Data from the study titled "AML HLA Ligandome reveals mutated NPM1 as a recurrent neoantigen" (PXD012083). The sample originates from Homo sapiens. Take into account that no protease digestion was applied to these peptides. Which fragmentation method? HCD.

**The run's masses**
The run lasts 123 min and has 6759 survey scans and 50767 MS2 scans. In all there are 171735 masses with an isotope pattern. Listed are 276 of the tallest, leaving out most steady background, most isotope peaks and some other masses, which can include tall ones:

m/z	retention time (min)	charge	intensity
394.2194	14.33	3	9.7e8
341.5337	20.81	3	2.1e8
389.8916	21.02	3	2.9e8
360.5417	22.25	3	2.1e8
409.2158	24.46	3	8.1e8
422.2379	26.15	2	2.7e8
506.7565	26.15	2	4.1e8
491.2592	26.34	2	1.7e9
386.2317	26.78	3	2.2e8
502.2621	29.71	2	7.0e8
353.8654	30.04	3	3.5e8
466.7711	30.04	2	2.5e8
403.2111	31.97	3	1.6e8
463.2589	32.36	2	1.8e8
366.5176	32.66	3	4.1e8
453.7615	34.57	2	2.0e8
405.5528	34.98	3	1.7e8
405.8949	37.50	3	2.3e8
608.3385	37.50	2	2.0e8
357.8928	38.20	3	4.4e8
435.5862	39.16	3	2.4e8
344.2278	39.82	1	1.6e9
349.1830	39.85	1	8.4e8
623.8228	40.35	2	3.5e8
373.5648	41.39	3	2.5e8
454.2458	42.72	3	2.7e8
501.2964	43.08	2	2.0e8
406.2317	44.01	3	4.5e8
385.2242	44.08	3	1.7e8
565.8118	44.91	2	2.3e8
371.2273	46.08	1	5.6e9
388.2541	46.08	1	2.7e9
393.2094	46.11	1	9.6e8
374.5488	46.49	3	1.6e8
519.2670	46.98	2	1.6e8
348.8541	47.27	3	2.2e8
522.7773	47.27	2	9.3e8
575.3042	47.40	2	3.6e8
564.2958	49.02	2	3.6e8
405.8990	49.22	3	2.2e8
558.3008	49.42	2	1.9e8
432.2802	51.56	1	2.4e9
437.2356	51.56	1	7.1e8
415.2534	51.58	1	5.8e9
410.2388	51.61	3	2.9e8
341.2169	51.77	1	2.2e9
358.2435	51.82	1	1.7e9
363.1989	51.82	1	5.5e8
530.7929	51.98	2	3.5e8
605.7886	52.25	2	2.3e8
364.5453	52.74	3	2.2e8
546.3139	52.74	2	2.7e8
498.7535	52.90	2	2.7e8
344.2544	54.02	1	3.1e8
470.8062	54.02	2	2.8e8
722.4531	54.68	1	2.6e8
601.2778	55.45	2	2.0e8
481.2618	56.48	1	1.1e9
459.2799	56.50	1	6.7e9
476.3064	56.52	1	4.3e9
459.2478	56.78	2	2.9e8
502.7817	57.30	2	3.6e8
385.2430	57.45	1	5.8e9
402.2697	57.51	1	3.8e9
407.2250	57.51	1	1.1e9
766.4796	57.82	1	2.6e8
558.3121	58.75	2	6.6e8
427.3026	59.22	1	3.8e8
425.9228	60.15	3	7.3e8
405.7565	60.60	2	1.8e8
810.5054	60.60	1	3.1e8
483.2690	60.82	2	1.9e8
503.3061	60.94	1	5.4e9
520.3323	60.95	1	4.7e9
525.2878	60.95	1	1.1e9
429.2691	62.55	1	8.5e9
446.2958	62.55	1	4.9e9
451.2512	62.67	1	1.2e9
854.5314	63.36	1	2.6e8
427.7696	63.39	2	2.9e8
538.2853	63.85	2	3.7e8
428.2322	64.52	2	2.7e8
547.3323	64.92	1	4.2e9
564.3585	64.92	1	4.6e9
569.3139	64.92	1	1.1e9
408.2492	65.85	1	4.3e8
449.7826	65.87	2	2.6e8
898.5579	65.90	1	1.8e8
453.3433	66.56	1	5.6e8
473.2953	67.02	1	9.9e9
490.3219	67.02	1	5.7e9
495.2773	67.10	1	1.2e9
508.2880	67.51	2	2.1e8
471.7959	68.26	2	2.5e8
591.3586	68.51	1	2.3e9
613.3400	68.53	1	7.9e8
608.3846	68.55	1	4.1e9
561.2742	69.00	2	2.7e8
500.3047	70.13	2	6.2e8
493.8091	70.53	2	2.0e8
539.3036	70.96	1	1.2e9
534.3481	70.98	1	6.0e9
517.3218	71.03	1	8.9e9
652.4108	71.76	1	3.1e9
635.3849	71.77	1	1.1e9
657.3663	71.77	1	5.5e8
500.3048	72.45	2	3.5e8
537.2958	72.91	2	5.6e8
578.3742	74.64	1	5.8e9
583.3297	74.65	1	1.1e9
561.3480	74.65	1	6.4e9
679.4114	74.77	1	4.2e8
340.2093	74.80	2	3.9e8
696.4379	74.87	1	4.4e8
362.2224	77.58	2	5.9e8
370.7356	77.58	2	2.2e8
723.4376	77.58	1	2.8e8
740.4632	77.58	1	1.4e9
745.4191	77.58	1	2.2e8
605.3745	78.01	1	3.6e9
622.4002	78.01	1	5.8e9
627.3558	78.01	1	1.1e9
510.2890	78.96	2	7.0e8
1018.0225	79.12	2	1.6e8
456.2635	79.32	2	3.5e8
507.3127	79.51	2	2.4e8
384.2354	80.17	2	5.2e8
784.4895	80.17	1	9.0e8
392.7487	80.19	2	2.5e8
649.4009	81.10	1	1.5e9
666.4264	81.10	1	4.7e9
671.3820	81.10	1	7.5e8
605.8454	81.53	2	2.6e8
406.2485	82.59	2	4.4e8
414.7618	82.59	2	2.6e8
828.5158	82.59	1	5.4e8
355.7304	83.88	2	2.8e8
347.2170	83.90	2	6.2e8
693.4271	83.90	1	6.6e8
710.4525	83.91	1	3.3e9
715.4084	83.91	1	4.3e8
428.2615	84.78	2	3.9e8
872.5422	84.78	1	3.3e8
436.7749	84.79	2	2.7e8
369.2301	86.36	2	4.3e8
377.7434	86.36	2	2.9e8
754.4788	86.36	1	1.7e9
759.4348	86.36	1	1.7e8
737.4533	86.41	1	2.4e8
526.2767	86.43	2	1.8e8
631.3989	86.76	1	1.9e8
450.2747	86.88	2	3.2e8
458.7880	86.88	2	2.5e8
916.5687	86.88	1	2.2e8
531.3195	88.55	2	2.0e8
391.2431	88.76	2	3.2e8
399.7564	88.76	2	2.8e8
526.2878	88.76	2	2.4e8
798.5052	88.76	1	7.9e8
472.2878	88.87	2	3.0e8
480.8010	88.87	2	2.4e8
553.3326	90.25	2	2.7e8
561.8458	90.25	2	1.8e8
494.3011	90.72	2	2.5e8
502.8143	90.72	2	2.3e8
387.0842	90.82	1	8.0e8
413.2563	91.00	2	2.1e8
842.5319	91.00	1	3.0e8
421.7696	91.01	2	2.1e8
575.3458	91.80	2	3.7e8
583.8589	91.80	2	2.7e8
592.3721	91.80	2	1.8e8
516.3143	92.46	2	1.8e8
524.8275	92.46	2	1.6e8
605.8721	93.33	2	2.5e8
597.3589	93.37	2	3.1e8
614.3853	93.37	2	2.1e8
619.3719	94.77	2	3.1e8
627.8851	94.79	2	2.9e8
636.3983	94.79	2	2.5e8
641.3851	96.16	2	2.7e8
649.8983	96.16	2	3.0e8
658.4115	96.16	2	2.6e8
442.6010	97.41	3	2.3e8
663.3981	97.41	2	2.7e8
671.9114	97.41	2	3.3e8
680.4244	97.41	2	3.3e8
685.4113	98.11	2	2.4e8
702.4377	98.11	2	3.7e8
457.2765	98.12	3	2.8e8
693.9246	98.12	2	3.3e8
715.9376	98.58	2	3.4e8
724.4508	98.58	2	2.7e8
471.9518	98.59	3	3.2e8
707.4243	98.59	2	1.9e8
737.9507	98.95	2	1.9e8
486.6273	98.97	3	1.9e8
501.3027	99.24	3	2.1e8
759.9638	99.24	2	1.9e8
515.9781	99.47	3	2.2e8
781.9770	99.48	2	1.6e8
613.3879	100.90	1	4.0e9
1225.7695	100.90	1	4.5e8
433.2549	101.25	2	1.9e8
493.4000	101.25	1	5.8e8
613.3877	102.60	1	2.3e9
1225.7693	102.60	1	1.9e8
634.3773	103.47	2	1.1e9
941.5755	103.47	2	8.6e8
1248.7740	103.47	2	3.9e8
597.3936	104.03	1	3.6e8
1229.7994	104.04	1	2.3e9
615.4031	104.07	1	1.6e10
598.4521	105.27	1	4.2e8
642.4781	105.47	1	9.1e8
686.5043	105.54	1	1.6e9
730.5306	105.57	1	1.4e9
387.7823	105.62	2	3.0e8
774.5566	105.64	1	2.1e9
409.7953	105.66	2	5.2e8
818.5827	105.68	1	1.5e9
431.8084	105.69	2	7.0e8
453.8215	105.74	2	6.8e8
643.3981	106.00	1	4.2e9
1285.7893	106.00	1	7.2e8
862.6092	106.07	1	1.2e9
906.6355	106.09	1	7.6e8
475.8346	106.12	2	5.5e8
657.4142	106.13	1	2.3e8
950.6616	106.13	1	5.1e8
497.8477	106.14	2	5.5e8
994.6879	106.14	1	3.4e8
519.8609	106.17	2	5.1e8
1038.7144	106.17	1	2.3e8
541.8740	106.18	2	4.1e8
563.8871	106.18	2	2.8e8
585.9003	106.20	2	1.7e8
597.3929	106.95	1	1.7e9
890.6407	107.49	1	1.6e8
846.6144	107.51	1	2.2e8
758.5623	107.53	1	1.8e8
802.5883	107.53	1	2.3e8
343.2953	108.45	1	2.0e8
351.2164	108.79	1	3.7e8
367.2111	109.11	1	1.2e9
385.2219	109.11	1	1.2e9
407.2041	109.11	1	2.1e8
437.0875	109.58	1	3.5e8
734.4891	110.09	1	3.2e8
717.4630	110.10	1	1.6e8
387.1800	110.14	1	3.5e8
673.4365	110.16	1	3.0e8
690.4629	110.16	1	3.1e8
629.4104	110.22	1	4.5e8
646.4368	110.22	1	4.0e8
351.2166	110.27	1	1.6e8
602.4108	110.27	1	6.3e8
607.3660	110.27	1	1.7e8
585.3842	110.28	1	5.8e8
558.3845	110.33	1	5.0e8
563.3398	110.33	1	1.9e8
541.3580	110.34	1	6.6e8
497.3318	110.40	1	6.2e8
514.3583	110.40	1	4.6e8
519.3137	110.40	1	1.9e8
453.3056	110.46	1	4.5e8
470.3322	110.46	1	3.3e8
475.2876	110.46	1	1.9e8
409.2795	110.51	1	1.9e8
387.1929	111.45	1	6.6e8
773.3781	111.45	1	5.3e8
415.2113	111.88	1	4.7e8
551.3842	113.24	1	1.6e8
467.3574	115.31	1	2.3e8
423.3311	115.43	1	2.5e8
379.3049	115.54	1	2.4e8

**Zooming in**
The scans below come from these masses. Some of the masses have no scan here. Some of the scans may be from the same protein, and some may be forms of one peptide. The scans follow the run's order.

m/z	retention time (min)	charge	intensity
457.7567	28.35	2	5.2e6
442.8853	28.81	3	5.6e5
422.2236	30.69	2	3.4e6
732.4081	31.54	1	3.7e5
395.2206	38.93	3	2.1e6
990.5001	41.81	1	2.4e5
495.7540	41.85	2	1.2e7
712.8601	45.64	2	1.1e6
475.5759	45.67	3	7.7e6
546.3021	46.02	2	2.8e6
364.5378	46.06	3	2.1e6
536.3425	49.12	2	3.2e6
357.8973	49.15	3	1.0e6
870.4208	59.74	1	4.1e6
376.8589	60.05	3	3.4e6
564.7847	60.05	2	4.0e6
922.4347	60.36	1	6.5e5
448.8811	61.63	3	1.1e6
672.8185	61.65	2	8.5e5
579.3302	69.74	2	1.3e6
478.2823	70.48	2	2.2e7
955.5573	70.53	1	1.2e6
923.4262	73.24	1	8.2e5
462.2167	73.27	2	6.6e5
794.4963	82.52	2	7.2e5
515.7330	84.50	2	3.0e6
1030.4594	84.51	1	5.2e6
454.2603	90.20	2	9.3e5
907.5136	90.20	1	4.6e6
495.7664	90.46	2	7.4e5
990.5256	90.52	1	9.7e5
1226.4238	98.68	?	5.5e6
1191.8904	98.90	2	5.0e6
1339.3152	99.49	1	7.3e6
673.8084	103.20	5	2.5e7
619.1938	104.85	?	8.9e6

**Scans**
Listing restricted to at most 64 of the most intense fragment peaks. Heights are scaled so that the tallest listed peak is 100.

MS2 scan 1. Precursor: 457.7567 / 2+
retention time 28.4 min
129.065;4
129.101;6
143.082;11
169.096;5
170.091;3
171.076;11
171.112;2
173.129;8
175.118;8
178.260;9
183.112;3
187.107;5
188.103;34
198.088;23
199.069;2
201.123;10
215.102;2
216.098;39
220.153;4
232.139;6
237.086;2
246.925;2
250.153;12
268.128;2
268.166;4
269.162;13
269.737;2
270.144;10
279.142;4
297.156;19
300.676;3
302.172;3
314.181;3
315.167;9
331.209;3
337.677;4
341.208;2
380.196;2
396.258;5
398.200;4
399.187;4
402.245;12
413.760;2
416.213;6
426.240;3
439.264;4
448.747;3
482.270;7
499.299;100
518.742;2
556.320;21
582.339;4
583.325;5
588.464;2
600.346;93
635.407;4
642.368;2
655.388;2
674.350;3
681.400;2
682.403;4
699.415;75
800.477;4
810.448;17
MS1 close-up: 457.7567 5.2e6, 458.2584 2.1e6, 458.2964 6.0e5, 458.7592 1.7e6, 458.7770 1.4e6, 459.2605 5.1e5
Leading candidate: NTVTPAVGR (0.99)
Marked peaks: y5 499.299; y6 600.346; y7 699.415; b2 216.098; a2 188.103; b2-H2O 198.088; b3-H2O 297.156; y5++ 250.153; y4 402.245; internal TPA 270.144; internal TV 201.123; b3 315.167; internal TV-CO 173.129; y1 175.118; y5-NH3 482.270; b4 416.213; y2 232.139; internal PA 169.096; y6-NH3 583.325; y6-H2O 582.339; b4-H2O 398.200; internal PAV 268.166; b4-NH3 399.187; precursor-H2O++ 448.747; internal TV-H2O 183.112; y3 331.209; y3-NH3 314.181; y6++ 300.676; internal TVT 302.172; internal AV 171.112; b2-NH3 199.069; y7-H2O 681.400; y7-H2O++ 341.208

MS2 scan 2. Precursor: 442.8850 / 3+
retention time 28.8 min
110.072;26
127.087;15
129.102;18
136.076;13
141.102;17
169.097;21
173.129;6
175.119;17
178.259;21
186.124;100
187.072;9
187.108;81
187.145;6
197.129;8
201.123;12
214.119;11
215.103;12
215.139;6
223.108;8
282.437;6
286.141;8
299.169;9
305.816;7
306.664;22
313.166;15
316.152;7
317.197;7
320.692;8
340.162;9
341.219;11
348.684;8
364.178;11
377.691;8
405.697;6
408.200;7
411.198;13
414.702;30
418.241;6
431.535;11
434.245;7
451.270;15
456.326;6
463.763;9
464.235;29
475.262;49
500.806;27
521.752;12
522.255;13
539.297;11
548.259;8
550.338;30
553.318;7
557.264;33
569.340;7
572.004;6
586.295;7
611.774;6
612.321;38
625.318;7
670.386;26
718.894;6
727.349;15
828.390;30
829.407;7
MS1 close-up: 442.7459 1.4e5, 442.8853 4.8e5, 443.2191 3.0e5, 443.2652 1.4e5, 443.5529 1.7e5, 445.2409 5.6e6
Leading candidate: NVADVTDHGTAAR (0.99)
Marked peaks: a2 186.124; internal DV-CO 187.108; y5 475.262; y6 612.321; y11++ 557.264; y8++ 414.702; y8 828.390; y9++ 464.235; immonium H 110.072; y6++ 306.664; y1 175.119; y7 727.349; y10++ isotope 522.255; internal DV 215.103; y10++ 521.752; internal VT 201.123; y7++ 364.178; b2 214.119; internal AD 187.072; internal VAD 286.141; y11-H2O++ 548.259; y3 317.197; internal DVT 316.152; internal VT-CO 173.129; y4 418.241; y8-H2O++ 405.697

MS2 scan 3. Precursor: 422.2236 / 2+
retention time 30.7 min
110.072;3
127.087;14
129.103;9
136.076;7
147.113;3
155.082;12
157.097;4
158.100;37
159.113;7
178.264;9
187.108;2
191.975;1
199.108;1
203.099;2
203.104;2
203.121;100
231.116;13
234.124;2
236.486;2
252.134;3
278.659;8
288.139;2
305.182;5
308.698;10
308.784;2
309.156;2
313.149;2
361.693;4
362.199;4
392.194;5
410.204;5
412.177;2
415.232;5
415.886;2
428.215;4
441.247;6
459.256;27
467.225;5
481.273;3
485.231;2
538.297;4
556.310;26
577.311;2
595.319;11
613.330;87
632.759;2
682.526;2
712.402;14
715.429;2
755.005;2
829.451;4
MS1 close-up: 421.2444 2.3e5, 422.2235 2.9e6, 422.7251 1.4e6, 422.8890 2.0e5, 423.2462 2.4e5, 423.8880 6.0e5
Leading candidate: MVGPPGTGK (0.99)
Marked peaks: a2 203.121; y7 613.330; y5 459.256; y6 556.310; y8 712.402; internal GP-CO 127.087; b2 231.116; internal GP 155.082; y7-H2O 595.319; y1-H2O 129.103; y6++ 278.659; y5-H2O 441.247; internal PPGTG 410.204; y3 305.182; y4 362.199; y6-H2O 538.297; internal VG 157.097; y1 147.113; internal GPP 252.134; b3 288.139; y2-NH3 187.108; internal PGTG 313.149; internal GPPG 309.156

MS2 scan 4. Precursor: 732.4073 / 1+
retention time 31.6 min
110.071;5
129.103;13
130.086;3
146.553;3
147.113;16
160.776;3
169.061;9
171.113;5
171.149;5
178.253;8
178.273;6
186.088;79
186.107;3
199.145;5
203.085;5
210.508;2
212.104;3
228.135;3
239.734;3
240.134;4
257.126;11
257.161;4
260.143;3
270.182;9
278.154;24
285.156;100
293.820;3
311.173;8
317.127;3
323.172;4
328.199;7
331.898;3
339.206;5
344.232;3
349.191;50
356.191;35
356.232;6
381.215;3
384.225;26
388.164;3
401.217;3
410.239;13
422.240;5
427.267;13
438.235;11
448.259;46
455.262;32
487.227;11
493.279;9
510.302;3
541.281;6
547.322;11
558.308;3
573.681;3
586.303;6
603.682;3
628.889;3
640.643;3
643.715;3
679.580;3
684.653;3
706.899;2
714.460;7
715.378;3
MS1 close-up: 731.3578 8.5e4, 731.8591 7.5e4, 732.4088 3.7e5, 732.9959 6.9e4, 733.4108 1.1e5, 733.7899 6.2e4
Leading candidate: GQVVAMK (0.90)
Marked peaks: b3 285.156; b2 186.088; y3 349.191; y4 448.259; b5 455.262; b4 384.225; y2 278.154; y1 147.113; a5 427.267; y1-H2O 129.103; b5-NH3 438.235; internal VVA 270.182; a4 356.232; b6 586.303; internal VV-CO 171.149; internal VV 199.145; internal VA 171.113; internal AM 203.085; a3 257.161; y2-H2O 260.143; precursor-NH3 715.378; internal QV 228.135; a6 558.308

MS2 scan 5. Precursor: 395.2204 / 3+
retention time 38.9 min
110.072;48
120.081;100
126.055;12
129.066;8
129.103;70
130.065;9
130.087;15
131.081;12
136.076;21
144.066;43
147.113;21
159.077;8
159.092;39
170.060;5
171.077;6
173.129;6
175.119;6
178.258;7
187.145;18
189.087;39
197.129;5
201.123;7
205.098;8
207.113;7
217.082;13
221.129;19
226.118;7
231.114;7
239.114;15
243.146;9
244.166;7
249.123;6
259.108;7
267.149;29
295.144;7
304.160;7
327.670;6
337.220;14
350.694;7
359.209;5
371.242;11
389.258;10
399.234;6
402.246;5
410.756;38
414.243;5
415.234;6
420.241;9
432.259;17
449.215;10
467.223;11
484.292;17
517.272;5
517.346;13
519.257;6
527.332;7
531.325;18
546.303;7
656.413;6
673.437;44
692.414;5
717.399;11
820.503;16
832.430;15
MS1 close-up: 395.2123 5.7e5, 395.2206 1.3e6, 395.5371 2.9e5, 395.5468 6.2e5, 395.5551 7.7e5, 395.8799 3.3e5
Leading candidate: DTFFGVKNKK (0.99)
Marked peaks: immonium F 120.081; y1-H2O 129.103; y6 673.437; a2 189.087; y7++ 410.756; y1 147.113; y8++ 484.292; internal FGVK 432.259; y7 820.503; y1-NH3 130.087; y6++ 337.220; y4 517.346; b2 217.082; y3-H2O 371.242; internal GVKN 399.234; y6-NH3 656.413; y7-NH3++ 402.246

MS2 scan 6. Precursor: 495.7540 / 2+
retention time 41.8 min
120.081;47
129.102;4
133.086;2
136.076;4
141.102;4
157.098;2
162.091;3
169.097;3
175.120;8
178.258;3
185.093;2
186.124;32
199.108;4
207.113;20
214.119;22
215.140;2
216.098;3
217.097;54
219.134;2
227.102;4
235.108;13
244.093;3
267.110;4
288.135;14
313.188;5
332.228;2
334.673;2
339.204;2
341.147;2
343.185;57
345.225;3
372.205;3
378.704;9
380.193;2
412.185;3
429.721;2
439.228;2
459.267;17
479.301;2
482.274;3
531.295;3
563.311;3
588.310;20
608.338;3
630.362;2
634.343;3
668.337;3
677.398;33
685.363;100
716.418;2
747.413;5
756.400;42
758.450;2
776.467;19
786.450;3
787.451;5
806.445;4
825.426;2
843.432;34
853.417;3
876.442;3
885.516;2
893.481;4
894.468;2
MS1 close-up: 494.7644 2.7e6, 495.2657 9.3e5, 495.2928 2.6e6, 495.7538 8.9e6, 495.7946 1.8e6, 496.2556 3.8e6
Leading candidate: FSAPENAVR (0.99)
Marked peaks: y6 685.363; y6++ 343.185; b2-H2O 217.097; immonium F 120.081; y7 756.400; y8 843.432; a2 207.113; y5 588.310; y4 459.267; b3-H2O 288.135; b2 235.108; y7++ 378.704; y1 175.120; internal PE 227.102; internal AP-CO 141.102; internal PE-CO 199.108; internal AP 169.097; y6-NH3 668.337; internal APEN 412.185; y3 345.225; internal EN 244.093; internal EN-CO 216.098; internal PEN 341.147; y8-H2O 825.426; y6-NH3++ 334.673

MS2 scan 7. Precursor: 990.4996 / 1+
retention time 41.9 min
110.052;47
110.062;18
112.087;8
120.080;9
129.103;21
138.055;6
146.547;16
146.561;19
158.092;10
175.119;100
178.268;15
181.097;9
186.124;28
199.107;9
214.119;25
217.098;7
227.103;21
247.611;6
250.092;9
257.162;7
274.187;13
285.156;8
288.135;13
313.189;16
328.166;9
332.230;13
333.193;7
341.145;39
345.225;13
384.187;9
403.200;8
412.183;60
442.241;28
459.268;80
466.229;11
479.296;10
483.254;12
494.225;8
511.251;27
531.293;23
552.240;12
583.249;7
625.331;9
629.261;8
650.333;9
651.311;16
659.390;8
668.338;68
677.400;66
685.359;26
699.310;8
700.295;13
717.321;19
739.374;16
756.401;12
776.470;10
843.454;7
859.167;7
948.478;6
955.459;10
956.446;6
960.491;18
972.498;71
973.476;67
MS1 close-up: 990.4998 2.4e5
The same neutral mass as scan 6, in a different charge state and at about the same time. Recurring here: scan 6's y1, y3, y4, y6 and y7.
Leading candidate: FSAPENAVR (0.99)
Marked peaks: y1 175.119; y4 459.268; precursor-H2O 972.498; y6-NH3 668.338; precursor-NH3 973.476; internal APEN 412.183; internal PEN 341.145; y4-NH3 442.241; internal PENAV 511.251; y6 685.359; internal PE 227.103; b7 717.321; y7-NH3 739.374; y3 345.225; y2 274.187; b7-NH3 700.295; y7 756.401; internal PE-CO 199.107; immonium F 120.080; b4 403.200; internal NAV 285.156; b7-H2O 699.310; immonium R-NH3 112.087; b6-NH3 629.261

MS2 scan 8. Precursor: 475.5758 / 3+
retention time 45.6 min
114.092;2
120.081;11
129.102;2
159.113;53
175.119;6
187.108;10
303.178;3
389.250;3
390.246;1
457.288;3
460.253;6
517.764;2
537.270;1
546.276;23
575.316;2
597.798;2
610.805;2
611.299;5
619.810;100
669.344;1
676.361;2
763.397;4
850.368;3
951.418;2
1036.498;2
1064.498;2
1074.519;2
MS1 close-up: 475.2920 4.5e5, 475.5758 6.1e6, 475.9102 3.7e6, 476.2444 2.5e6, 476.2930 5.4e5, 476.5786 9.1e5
Leading candidate: SVFGDRSTGETIR (0.99)
Marked peaks: y11++ 619.810; a2 159.113; y10++ 546.276; immonium F 120.081; b2 187.108; y1 175.119; y8++ 460.253; y11-NH3++ 611.299; y7 763.397; y3 389.250; y11-H2O++ 610.805; y5 575.316; y6 676.361; y10-NH3 1074.519; y9++ 517.764; y12++ 669.344; y10-H2O++ 537.270

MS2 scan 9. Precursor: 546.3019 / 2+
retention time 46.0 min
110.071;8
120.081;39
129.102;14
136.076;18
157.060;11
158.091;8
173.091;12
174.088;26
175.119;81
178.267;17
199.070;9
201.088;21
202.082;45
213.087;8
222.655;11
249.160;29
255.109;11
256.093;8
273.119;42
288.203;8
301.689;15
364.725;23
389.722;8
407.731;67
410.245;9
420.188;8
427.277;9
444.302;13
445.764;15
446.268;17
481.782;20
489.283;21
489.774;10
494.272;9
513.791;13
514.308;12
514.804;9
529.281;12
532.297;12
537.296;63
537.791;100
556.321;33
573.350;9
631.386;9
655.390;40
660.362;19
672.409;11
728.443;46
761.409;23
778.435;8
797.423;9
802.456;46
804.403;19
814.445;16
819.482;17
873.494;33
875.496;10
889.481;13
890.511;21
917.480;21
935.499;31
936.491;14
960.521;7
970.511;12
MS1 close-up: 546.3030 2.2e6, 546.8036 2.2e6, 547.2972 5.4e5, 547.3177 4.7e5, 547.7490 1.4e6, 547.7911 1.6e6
Leading candidate: NSAFVERLR (0.99)
Marked peaks: precursor-NH3++ 537.791; y1 175.119; precursor-H2O++ 537.296; y6-NH3 802.456; b2 202.082; b3 273.119; y5-NH3 655.390; immonium F 120.081; y7-NH3 873.494; y4-NH3 556.321; a2 174.088; b8 917.480; y8++ 489.283; y7 890.511; b7 804.403; y6 819.482; y7++ 445.764; y3 444.302; y5 672.409; b3-H2O 255.109; y4 573.350; y3-NH3 427.277; y6++ 410.245; b4 420.188; y2 288.203; b3-NH3 256.093; y1-NH3 158.091; y8-NH3 960.521

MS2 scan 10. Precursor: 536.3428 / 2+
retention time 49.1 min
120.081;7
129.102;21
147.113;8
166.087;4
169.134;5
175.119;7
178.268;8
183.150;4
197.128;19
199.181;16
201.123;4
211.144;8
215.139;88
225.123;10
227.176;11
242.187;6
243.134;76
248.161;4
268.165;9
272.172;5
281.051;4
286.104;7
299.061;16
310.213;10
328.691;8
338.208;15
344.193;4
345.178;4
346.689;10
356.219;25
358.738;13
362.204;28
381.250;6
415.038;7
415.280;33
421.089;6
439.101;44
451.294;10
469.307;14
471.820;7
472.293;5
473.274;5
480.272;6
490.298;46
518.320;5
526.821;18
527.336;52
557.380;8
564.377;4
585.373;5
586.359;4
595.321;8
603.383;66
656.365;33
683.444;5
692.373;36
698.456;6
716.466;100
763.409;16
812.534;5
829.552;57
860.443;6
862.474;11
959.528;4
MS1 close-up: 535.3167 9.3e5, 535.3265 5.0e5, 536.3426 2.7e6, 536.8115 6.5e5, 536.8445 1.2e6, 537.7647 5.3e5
Leading candidate: ELILIKNTK (0.99)
Marked peaks: y6 716.466; a2 215.139; b2 243.134; y5 603.383; y7 829.552; precursor-H2O++ 527.336; y4 490.298; y7++ 415.280; y3 362.204; b3 356.219; y1-H2O 129.102; internal LI-CO 199.181; b3-H2O 338.208; b4 469.307; y6++ 358.738; internal LI 227.176; b2-H2O 225.123; b4-H2O 451.294; y1 147.113; y8++ 471.820; y6-H2O 698.456; internal IK 242.187; y4-H2O 472.293; y5-H2O 585.373; y4-NH3 473.274; y3-H2O 344.193; y5-NH3 586.359; y2 248.161; b5-H2O 564.377; y3-NH3 345.178

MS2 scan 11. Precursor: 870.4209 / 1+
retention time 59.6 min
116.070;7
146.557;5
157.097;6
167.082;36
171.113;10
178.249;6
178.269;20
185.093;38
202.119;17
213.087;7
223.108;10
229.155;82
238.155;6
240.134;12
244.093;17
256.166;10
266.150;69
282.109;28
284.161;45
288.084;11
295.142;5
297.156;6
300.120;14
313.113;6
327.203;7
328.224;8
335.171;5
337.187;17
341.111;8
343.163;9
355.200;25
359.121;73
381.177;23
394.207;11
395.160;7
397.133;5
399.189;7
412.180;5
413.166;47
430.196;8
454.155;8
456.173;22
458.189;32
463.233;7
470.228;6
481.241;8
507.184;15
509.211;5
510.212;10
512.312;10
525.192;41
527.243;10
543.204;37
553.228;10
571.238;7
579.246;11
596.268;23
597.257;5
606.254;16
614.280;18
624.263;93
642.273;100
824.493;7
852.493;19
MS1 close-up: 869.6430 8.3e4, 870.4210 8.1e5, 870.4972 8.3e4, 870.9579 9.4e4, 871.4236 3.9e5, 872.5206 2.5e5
Leading candidate: AGDDPSVPL (0.99)
Marked peaks: b7 642.273; b7-H2O 624.263; y2 229.155; b4 359.121; internal PSV-H2O 266.150; internal PSV 284.161; b6-H2O 525.192; b6 543.204; internal DPS-H2O 282.109; b5 456.173; a7 614.280; b3 244.093; internal DPS 300.120; internal GDD 288.084; y5 512.312; y3 328.224; b4-H2O 341.111; internal DPSV 399.189

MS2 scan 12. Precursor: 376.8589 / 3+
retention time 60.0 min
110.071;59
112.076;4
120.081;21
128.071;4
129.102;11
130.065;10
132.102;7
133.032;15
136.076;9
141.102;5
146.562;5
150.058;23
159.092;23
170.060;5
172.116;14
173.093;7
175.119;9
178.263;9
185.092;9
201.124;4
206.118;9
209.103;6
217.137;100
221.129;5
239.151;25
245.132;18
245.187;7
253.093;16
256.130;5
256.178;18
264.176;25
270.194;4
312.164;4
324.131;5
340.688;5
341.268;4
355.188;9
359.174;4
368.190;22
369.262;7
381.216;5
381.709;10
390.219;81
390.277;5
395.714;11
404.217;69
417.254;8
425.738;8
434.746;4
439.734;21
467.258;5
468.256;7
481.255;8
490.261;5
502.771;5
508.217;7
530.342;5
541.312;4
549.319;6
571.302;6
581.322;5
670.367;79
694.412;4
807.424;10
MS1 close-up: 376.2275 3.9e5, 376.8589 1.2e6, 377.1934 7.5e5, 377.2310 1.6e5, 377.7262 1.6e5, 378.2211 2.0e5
Leading candidate: VRLWDHATM (0.99)
Marked peaks: b5 670.367; b6++ 404.217; immonium H 110.071; b2-NH3 239.151; immonium W 159.092; y1 150.058; b2-NH3++ 120.081; b7++ 439.734; b2 256.178; b6 807.424; b8-H2O++ 481.255; b3 369.262; internal RLWD 571.302; b8++ 490.261; internal DHA 324.131; a3 341.268

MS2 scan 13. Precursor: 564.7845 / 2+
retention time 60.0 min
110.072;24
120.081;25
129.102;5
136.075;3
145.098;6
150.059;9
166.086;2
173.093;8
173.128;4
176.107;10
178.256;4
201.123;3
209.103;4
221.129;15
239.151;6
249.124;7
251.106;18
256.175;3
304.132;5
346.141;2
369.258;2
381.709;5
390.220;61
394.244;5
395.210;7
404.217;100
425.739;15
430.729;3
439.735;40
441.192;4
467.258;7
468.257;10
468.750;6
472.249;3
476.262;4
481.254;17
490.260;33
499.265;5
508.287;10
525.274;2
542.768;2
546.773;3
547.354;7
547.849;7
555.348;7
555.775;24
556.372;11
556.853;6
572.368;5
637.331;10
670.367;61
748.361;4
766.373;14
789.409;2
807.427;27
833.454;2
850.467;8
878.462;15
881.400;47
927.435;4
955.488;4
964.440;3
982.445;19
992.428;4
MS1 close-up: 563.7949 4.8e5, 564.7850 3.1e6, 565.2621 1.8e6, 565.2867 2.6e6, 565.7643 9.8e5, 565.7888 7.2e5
The same neutral mass as scan 12, in a different charge state and at about the same time. The peaks in common include scan 12's b2, b3, b5, b6, b6++, b7++, b8++ and y1.
Leading candidate: VRLWDHATM (0.99)
Marked peaks: b6++ 404.217; b5 670.367; b7++ 439.735; b8++ 490.260; b6 807.427; precursor-H2O++ 555.775; immonium H 110.072; y2 251.106; b8-H2O++ 481.254; b7 878.462; y1 150.059; internal AT 173.093; a7 850.467; b6-H2O++ 395.210; internal AT-CO 145.098; b2-NH3 239.151; y3-H2O 304.132; internal HA 209.103; y4-H2O 441.192; b2 256.175; b7-H2O++ 430.729; b6-H2O 789.409; b3 369.258
Probably mixed in: FTDEESRVF (2+), giving y1 166.086; b2 249.124; y4 508.287; y5 637.331; y6 766.373; y7 881.400; b8 964.440; y8 982.445

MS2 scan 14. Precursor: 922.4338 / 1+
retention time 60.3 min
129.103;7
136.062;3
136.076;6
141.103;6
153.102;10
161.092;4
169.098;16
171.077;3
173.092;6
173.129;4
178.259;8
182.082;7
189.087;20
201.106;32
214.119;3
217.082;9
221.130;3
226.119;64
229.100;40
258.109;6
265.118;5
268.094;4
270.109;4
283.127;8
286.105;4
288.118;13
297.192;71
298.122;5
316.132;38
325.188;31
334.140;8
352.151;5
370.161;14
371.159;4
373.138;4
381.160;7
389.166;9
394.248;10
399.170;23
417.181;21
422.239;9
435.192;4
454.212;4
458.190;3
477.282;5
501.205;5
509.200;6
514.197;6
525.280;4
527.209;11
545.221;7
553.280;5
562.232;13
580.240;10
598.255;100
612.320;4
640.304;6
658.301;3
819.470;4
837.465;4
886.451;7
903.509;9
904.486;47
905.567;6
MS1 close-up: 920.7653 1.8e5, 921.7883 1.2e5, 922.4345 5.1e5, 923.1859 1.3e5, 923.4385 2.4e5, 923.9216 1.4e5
Leading candidate: PAGVPMSTY (0.99)
Marked peaks: y5 598.255; a4 297.192; b3 226.119; internal PMS 316.132; b4 325.188; internal PMST 417.181; b2 169.098; y3 370.161; y5-H2O 580.240; a5 394.248; b5 422.239; y2 283.127; y1 182.082; a2 141.103; immonium Y 136.076; y3-H2O 352.151; y2-H2O 265.118; b6 553.280; internal PMS-H2O 298.122; y4 501.205

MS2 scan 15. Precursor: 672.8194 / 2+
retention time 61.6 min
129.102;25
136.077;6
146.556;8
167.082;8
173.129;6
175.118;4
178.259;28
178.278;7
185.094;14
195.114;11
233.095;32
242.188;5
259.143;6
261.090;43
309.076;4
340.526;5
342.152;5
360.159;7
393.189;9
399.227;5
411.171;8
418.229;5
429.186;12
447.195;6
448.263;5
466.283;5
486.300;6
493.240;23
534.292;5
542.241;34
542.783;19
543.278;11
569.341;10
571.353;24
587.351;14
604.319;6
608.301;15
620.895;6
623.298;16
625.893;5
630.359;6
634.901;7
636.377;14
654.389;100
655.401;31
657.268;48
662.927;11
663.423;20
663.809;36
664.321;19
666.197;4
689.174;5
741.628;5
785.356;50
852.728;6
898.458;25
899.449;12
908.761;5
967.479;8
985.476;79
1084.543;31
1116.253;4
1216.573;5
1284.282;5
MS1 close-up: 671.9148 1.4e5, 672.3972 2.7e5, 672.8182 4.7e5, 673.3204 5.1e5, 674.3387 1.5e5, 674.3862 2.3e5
Leading candidate: EMVSLKDYCTR (0.99)
Marked peaks: y8 985.476; y6 785.356; y5 657.268; b2 261.090; precursor-H2O++ 663.809; y4 542.241; a2 233.095; y9 1084.543; y7 898.458; y8++ 493.240; y9++ 542.783; y10++ 608.301; b4-H2O 429.186; y6++ 393.189; y8-H2O 967.479; b3 360.159; immonium Y 136.077; b4 447.195; y2-NH3 259.143; internal LK 242.188; b3-H2O 342.152; y1 175.118

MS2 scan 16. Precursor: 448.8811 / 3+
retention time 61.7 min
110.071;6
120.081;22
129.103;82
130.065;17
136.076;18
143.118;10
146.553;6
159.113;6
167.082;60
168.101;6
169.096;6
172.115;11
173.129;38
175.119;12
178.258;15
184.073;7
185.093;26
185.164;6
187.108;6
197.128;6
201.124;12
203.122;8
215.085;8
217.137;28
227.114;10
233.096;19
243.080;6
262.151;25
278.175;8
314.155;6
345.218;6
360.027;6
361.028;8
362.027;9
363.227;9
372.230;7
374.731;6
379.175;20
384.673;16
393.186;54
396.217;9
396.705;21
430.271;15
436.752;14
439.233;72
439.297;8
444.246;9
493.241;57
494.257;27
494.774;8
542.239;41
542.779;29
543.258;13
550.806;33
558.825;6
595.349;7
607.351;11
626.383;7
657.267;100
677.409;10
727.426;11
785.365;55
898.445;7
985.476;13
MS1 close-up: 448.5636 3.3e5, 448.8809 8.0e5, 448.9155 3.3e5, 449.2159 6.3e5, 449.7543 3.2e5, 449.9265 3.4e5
Same neutral mass as scan 15, in a different charge state and at about the same time. The peaks in common include scan 15's y4, y5, y6, y6++, y7, y8, y8++ and y9++.
Leading candidate: EMVSLKDYCTR (0.99)
Marked peaks: y5 657.267; y8++ 493.241; y6 785.365; y6++ 393.186; y4 542.239; y9++ 542.779; y3 379.175; a2 233.096; immonium Y 136.076; y6-NH3++ 384.673; y8 985.476; y1 175.119; internal SLKD 444.246; y7 898.445; b2-H2O 243.080

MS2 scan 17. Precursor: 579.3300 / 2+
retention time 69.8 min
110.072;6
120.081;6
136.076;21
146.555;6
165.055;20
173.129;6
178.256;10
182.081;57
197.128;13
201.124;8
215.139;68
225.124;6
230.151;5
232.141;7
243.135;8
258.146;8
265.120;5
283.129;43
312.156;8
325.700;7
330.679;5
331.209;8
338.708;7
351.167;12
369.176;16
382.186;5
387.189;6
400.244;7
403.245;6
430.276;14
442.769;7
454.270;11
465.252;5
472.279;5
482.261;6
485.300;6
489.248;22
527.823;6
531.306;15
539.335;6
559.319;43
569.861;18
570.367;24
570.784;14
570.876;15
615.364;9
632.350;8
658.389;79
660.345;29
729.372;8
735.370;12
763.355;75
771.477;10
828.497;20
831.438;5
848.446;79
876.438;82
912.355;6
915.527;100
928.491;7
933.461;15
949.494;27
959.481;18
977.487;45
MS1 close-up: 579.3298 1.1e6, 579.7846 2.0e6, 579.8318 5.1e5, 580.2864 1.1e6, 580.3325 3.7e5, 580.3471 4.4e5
Leading candidate: EISGIVEVVGR (0.99)
Marked peaks: y9 915.527; y6 658.389; a2 215.139; y5 559.319; y8 828.497; b4-H2O 369.176; y4 430.276; y7 771.477; b2 243.135; internal ISG 258.146; y3 331.209; b3-H2O 312.156; y2 232.141; b2-H2O 225.124; b4 387.189; b5-H2O 482.261
Probably mixed in: RVFQECLTY (2+), giving y1 182.081; y2 283.129; b3 403.245; b4 531.306; b5 660.345; b6 763.355; b7 876.438; b8 977.487

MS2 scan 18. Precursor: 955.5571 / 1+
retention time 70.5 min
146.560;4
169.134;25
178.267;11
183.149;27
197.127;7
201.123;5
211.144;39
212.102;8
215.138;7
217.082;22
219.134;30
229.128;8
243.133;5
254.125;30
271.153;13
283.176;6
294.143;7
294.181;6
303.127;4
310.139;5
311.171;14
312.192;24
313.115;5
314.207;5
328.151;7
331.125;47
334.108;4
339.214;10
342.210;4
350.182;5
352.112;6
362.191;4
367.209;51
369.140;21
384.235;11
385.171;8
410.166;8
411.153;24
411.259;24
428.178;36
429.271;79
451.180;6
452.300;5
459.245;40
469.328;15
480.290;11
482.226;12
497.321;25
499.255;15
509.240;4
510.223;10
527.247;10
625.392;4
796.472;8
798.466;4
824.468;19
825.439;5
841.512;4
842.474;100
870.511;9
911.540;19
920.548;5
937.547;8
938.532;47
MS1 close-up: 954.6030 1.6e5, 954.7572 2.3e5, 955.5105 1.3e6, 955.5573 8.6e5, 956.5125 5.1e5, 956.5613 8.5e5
Leading candidate: NRLIPTEL (0.99)
Marked peaks: precursor-NH3 938.532; y4 459.245; b4 497.321; b7 824.468; a4 469.328; b2 271.153; b3 384.235; b4-NH3 480.290; precursor-H2O 937.547; a7 796.472; y2-H2O 243.133; y7 841.512; y3 362.191

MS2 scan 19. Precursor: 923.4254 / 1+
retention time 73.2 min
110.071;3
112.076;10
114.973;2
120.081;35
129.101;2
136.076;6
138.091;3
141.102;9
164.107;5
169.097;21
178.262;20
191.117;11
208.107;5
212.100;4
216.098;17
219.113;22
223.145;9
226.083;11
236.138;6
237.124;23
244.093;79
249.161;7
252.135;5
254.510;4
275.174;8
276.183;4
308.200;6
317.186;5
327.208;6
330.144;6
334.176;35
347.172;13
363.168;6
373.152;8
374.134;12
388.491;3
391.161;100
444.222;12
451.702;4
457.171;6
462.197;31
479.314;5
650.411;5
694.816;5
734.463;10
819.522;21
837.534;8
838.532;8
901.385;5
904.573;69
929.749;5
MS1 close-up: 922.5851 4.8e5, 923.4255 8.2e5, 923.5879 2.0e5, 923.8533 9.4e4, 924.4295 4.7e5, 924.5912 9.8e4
Leading candidate: NEFAQPAF (0.98)
Marked peaks: b3 391.161; b2 244.093; immonium F 120.081; y3 334.176; b4 462.197; y2 237.124; y2-H2O 219.113; internal PA 169.097; a2 216.098; internal FAQ 347.172; y4-H2O 444.222; internal PA-CO 141.102; a3 363.168

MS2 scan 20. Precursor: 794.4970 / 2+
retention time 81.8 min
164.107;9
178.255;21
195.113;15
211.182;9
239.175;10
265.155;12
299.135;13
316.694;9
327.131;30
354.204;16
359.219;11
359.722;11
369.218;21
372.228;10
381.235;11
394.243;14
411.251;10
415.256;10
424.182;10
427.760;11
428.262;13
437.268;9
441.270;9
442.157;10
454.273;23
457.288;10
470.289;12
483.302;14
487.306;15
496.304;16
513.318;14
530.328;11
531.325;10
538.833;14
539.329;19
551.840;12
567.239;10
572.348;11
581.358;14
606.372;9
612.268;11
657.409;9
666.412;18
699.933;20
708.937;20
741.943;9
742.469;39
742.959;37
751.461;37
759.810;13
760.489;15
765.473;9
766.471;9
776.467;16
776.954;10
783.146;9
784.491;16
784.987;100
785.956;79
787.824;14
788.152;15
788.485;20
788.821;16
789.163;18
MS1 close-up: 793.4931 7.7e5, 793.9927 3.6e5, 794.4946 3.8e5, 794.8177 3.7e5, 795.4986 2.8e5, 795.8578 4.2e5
Leading candidate: not identified

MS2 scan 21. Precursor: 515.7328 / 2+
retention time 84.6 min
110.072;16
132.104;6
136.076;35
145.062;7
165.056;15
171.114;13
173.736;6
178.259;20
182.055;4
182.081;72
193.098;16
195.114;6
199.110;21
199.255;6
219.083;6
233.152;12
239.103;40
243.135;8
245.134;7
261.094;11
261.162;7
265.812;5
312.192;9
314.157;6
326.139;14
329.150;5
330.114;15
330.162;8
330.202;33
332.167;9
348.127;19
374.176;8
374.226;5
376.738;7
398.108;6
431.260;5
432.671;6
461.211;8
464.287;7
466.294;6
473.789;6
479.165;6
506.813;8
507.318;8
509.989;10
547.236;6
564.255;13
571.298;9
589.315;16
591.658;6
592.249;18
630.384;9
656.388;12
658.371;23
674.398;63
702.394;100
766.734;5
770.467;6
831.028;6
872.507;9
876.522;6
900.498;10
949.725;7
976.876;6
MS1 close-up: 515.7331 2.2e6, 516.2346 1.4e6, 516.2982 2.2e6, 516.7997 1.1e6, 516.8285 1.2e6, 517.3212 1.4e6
Leading candidate: MESMLISGY (0.99)
Marked peaks: y1 182.081; y2 239.103; immonium Y 136.076; b3 348.127; b5 592.249; b3-H2O 330.114; y3 326.139; a5 564.255; b2 261.094; internal SML 332.167; internal ESML 461.211; b4 479.165; internal SML-H2O 314.157

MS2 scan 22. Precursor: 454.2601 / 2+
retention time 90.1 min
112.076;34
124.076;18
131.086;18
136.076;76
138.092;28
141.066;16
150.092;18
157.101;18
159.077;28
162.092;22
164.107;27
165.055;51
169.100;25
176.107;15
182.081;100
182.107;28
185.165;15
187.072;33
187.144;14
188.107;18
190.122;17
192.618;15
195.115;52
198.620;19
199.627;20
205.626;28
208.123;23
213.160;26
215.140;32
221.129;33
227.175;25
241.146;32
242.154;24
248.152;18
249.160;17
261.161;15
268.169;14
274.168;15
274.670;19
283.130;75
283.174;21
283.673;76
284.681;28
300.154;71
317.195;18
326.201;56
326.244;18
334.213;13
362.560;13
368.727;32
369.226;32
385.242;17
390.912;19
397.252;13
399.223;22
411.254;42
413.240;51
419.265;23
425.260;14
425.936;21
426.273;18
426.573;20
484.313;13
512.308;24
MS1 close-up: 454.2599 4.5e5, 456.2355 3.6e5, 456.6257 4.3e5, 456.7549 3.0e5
Leading candidate: GEILVITY (0.99)
Marked peaks: y1 182.081; immonium Y 136.076; y2 283.130; b3 300.154; b4 413.240; b2 187.072; a2 159.077; b5 512.308; internal ILV 326.244; a4 385.242; a5 484.313

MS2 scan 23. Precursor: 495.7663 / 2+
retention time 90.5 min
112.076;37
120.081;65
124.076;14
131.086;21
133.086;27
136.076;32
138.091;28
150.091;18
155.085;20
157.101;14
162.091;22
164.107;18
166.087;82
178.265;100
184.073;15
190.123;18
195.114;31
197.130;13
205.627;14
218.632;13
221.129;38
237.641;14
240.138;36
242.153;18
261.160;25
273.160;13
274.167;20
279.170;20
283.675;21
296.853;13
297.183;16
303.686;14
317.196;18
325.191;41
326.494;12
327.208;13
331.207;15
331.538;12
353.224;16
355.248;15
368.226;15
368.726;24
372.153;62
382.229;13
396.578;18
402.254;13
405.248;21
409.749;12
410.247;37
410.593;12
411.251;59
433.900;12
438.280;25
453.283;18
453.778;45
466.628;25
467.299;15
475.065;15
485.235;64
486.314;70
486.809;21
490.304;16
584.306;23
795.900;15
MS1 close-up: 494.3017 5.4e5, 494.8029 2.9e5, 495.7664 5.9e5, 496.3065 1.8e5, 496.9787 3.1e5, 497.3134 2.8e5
Leading candidate: NEQIVQIF (0.98)
Marked peaks: y1 166.087; immonium F 120.081; b4 485.235; b3 372.153; y2-H2O 261.160; b5 584.306; y2 279.170

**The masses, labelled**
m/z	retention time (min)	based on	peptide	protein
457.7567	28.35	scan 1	NTVTPAVGR	CDCA8
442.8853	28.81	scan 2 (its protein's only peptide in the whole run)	NVADVTDHGTAAR	CEP68 (rests on one peptide)
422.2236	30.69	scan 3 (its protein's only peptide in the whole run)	MVGPPGTGK	KATNAL1 (or a close relative) (rests on one peptide)
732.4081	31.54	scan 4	GQVVAMK	-
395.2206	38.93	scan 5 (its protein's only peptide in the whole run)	DTFFGVKNKK	RNASEH2B (rests on one peptide)
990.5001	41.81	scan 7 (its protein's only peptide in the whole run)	FSAPENAVR	C12orf57 (rests on one peptide)
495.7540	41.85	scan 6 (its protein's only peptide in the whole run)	FSAPENAVR	C12orf57 (rests on one peptide)
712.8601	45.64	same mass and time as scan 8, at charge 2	SVFGDRSTGETIR	TCP1
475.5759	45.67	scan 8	SVFGDRSTGETIR	TCP1
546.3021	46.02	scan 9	NSAFVERLR	HSP90AA1
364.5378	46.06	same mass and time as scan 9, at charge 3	NSAFVERLR	HSP90AA1
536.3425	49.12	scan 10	ELILIKNTK	TCP1
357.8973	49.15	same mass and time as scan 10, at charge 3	ELILIKNTK	TCP1
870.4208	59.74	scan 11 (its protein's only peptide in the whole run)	AGDDPSVPL	PPP1R3D (rests on one peptide)
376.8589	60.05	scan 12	VRLWDHATM	STRAP
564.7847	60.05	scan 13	VRLWDHATM	STRAP
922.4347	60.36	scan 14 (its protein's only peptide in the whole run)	PAGVPMSTY	UQCC6 (rests on one peptide)
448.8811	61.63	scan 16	EMVSLKDYCTR	HSP90AA1
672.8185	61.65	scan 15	EMVSLKDYCTR	HSP90AA1
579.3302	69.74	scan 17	EISGIVEVVGR	RPA3
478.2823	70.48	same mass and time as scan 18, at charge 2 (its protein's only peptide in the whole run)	NRLIPTEL	IMP4 (rests on one peptide)
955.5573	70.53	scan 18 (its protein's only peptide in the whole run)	NRLIPTEL	IMP4 (rests on one peptide)
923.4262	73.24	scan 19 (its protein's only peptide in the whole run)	NEFAQPAF	PJA2 (rests on one peptide)
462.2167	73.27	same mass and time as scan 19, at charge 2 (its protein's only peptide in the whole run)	NEFAQPAF	PJA2 (rests on one peptide)
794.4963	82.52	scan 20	not assigned	-
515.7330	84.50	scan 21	MESMLISGY	TCP1
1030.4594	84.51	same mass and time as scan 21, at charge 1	MESMLISGY	TCP1
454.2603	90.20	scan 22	GEILVITY	STRAP
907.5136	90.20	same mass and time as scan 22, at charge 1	GEILVITY	STRAP
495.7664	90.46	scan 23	NEQIVQIF	ARID4A
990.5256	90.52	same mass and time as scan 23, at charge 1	NEQIVQIF	ARID4A
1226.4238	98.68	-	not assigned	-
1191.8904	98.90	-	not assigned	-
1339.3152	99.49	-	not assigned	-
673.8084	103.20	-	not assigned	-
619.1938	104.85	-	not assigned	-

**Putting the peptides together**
- Scans 8, 10 and 21: 3 peptides of T-complex protein 1 subunit alpha (TCP1, P17987). These scans cover residues 6-18, 206-214 and 360-368 of its 556 residues.
- Scans 9, 15 and 16: 2 peptides of Heat shock protein HSP 90-alpha (HSP90AA1, P07900). These scans cover residues 473-483 and 504-512 of its 732 residues.
- Scans 12, 13 and 22: 2 peptides of Serine-threonine kinase receptor-associated protein (STRAP, Q9Y3F4). These scans cover residues 166-174 and 195-202 of its 350 residues.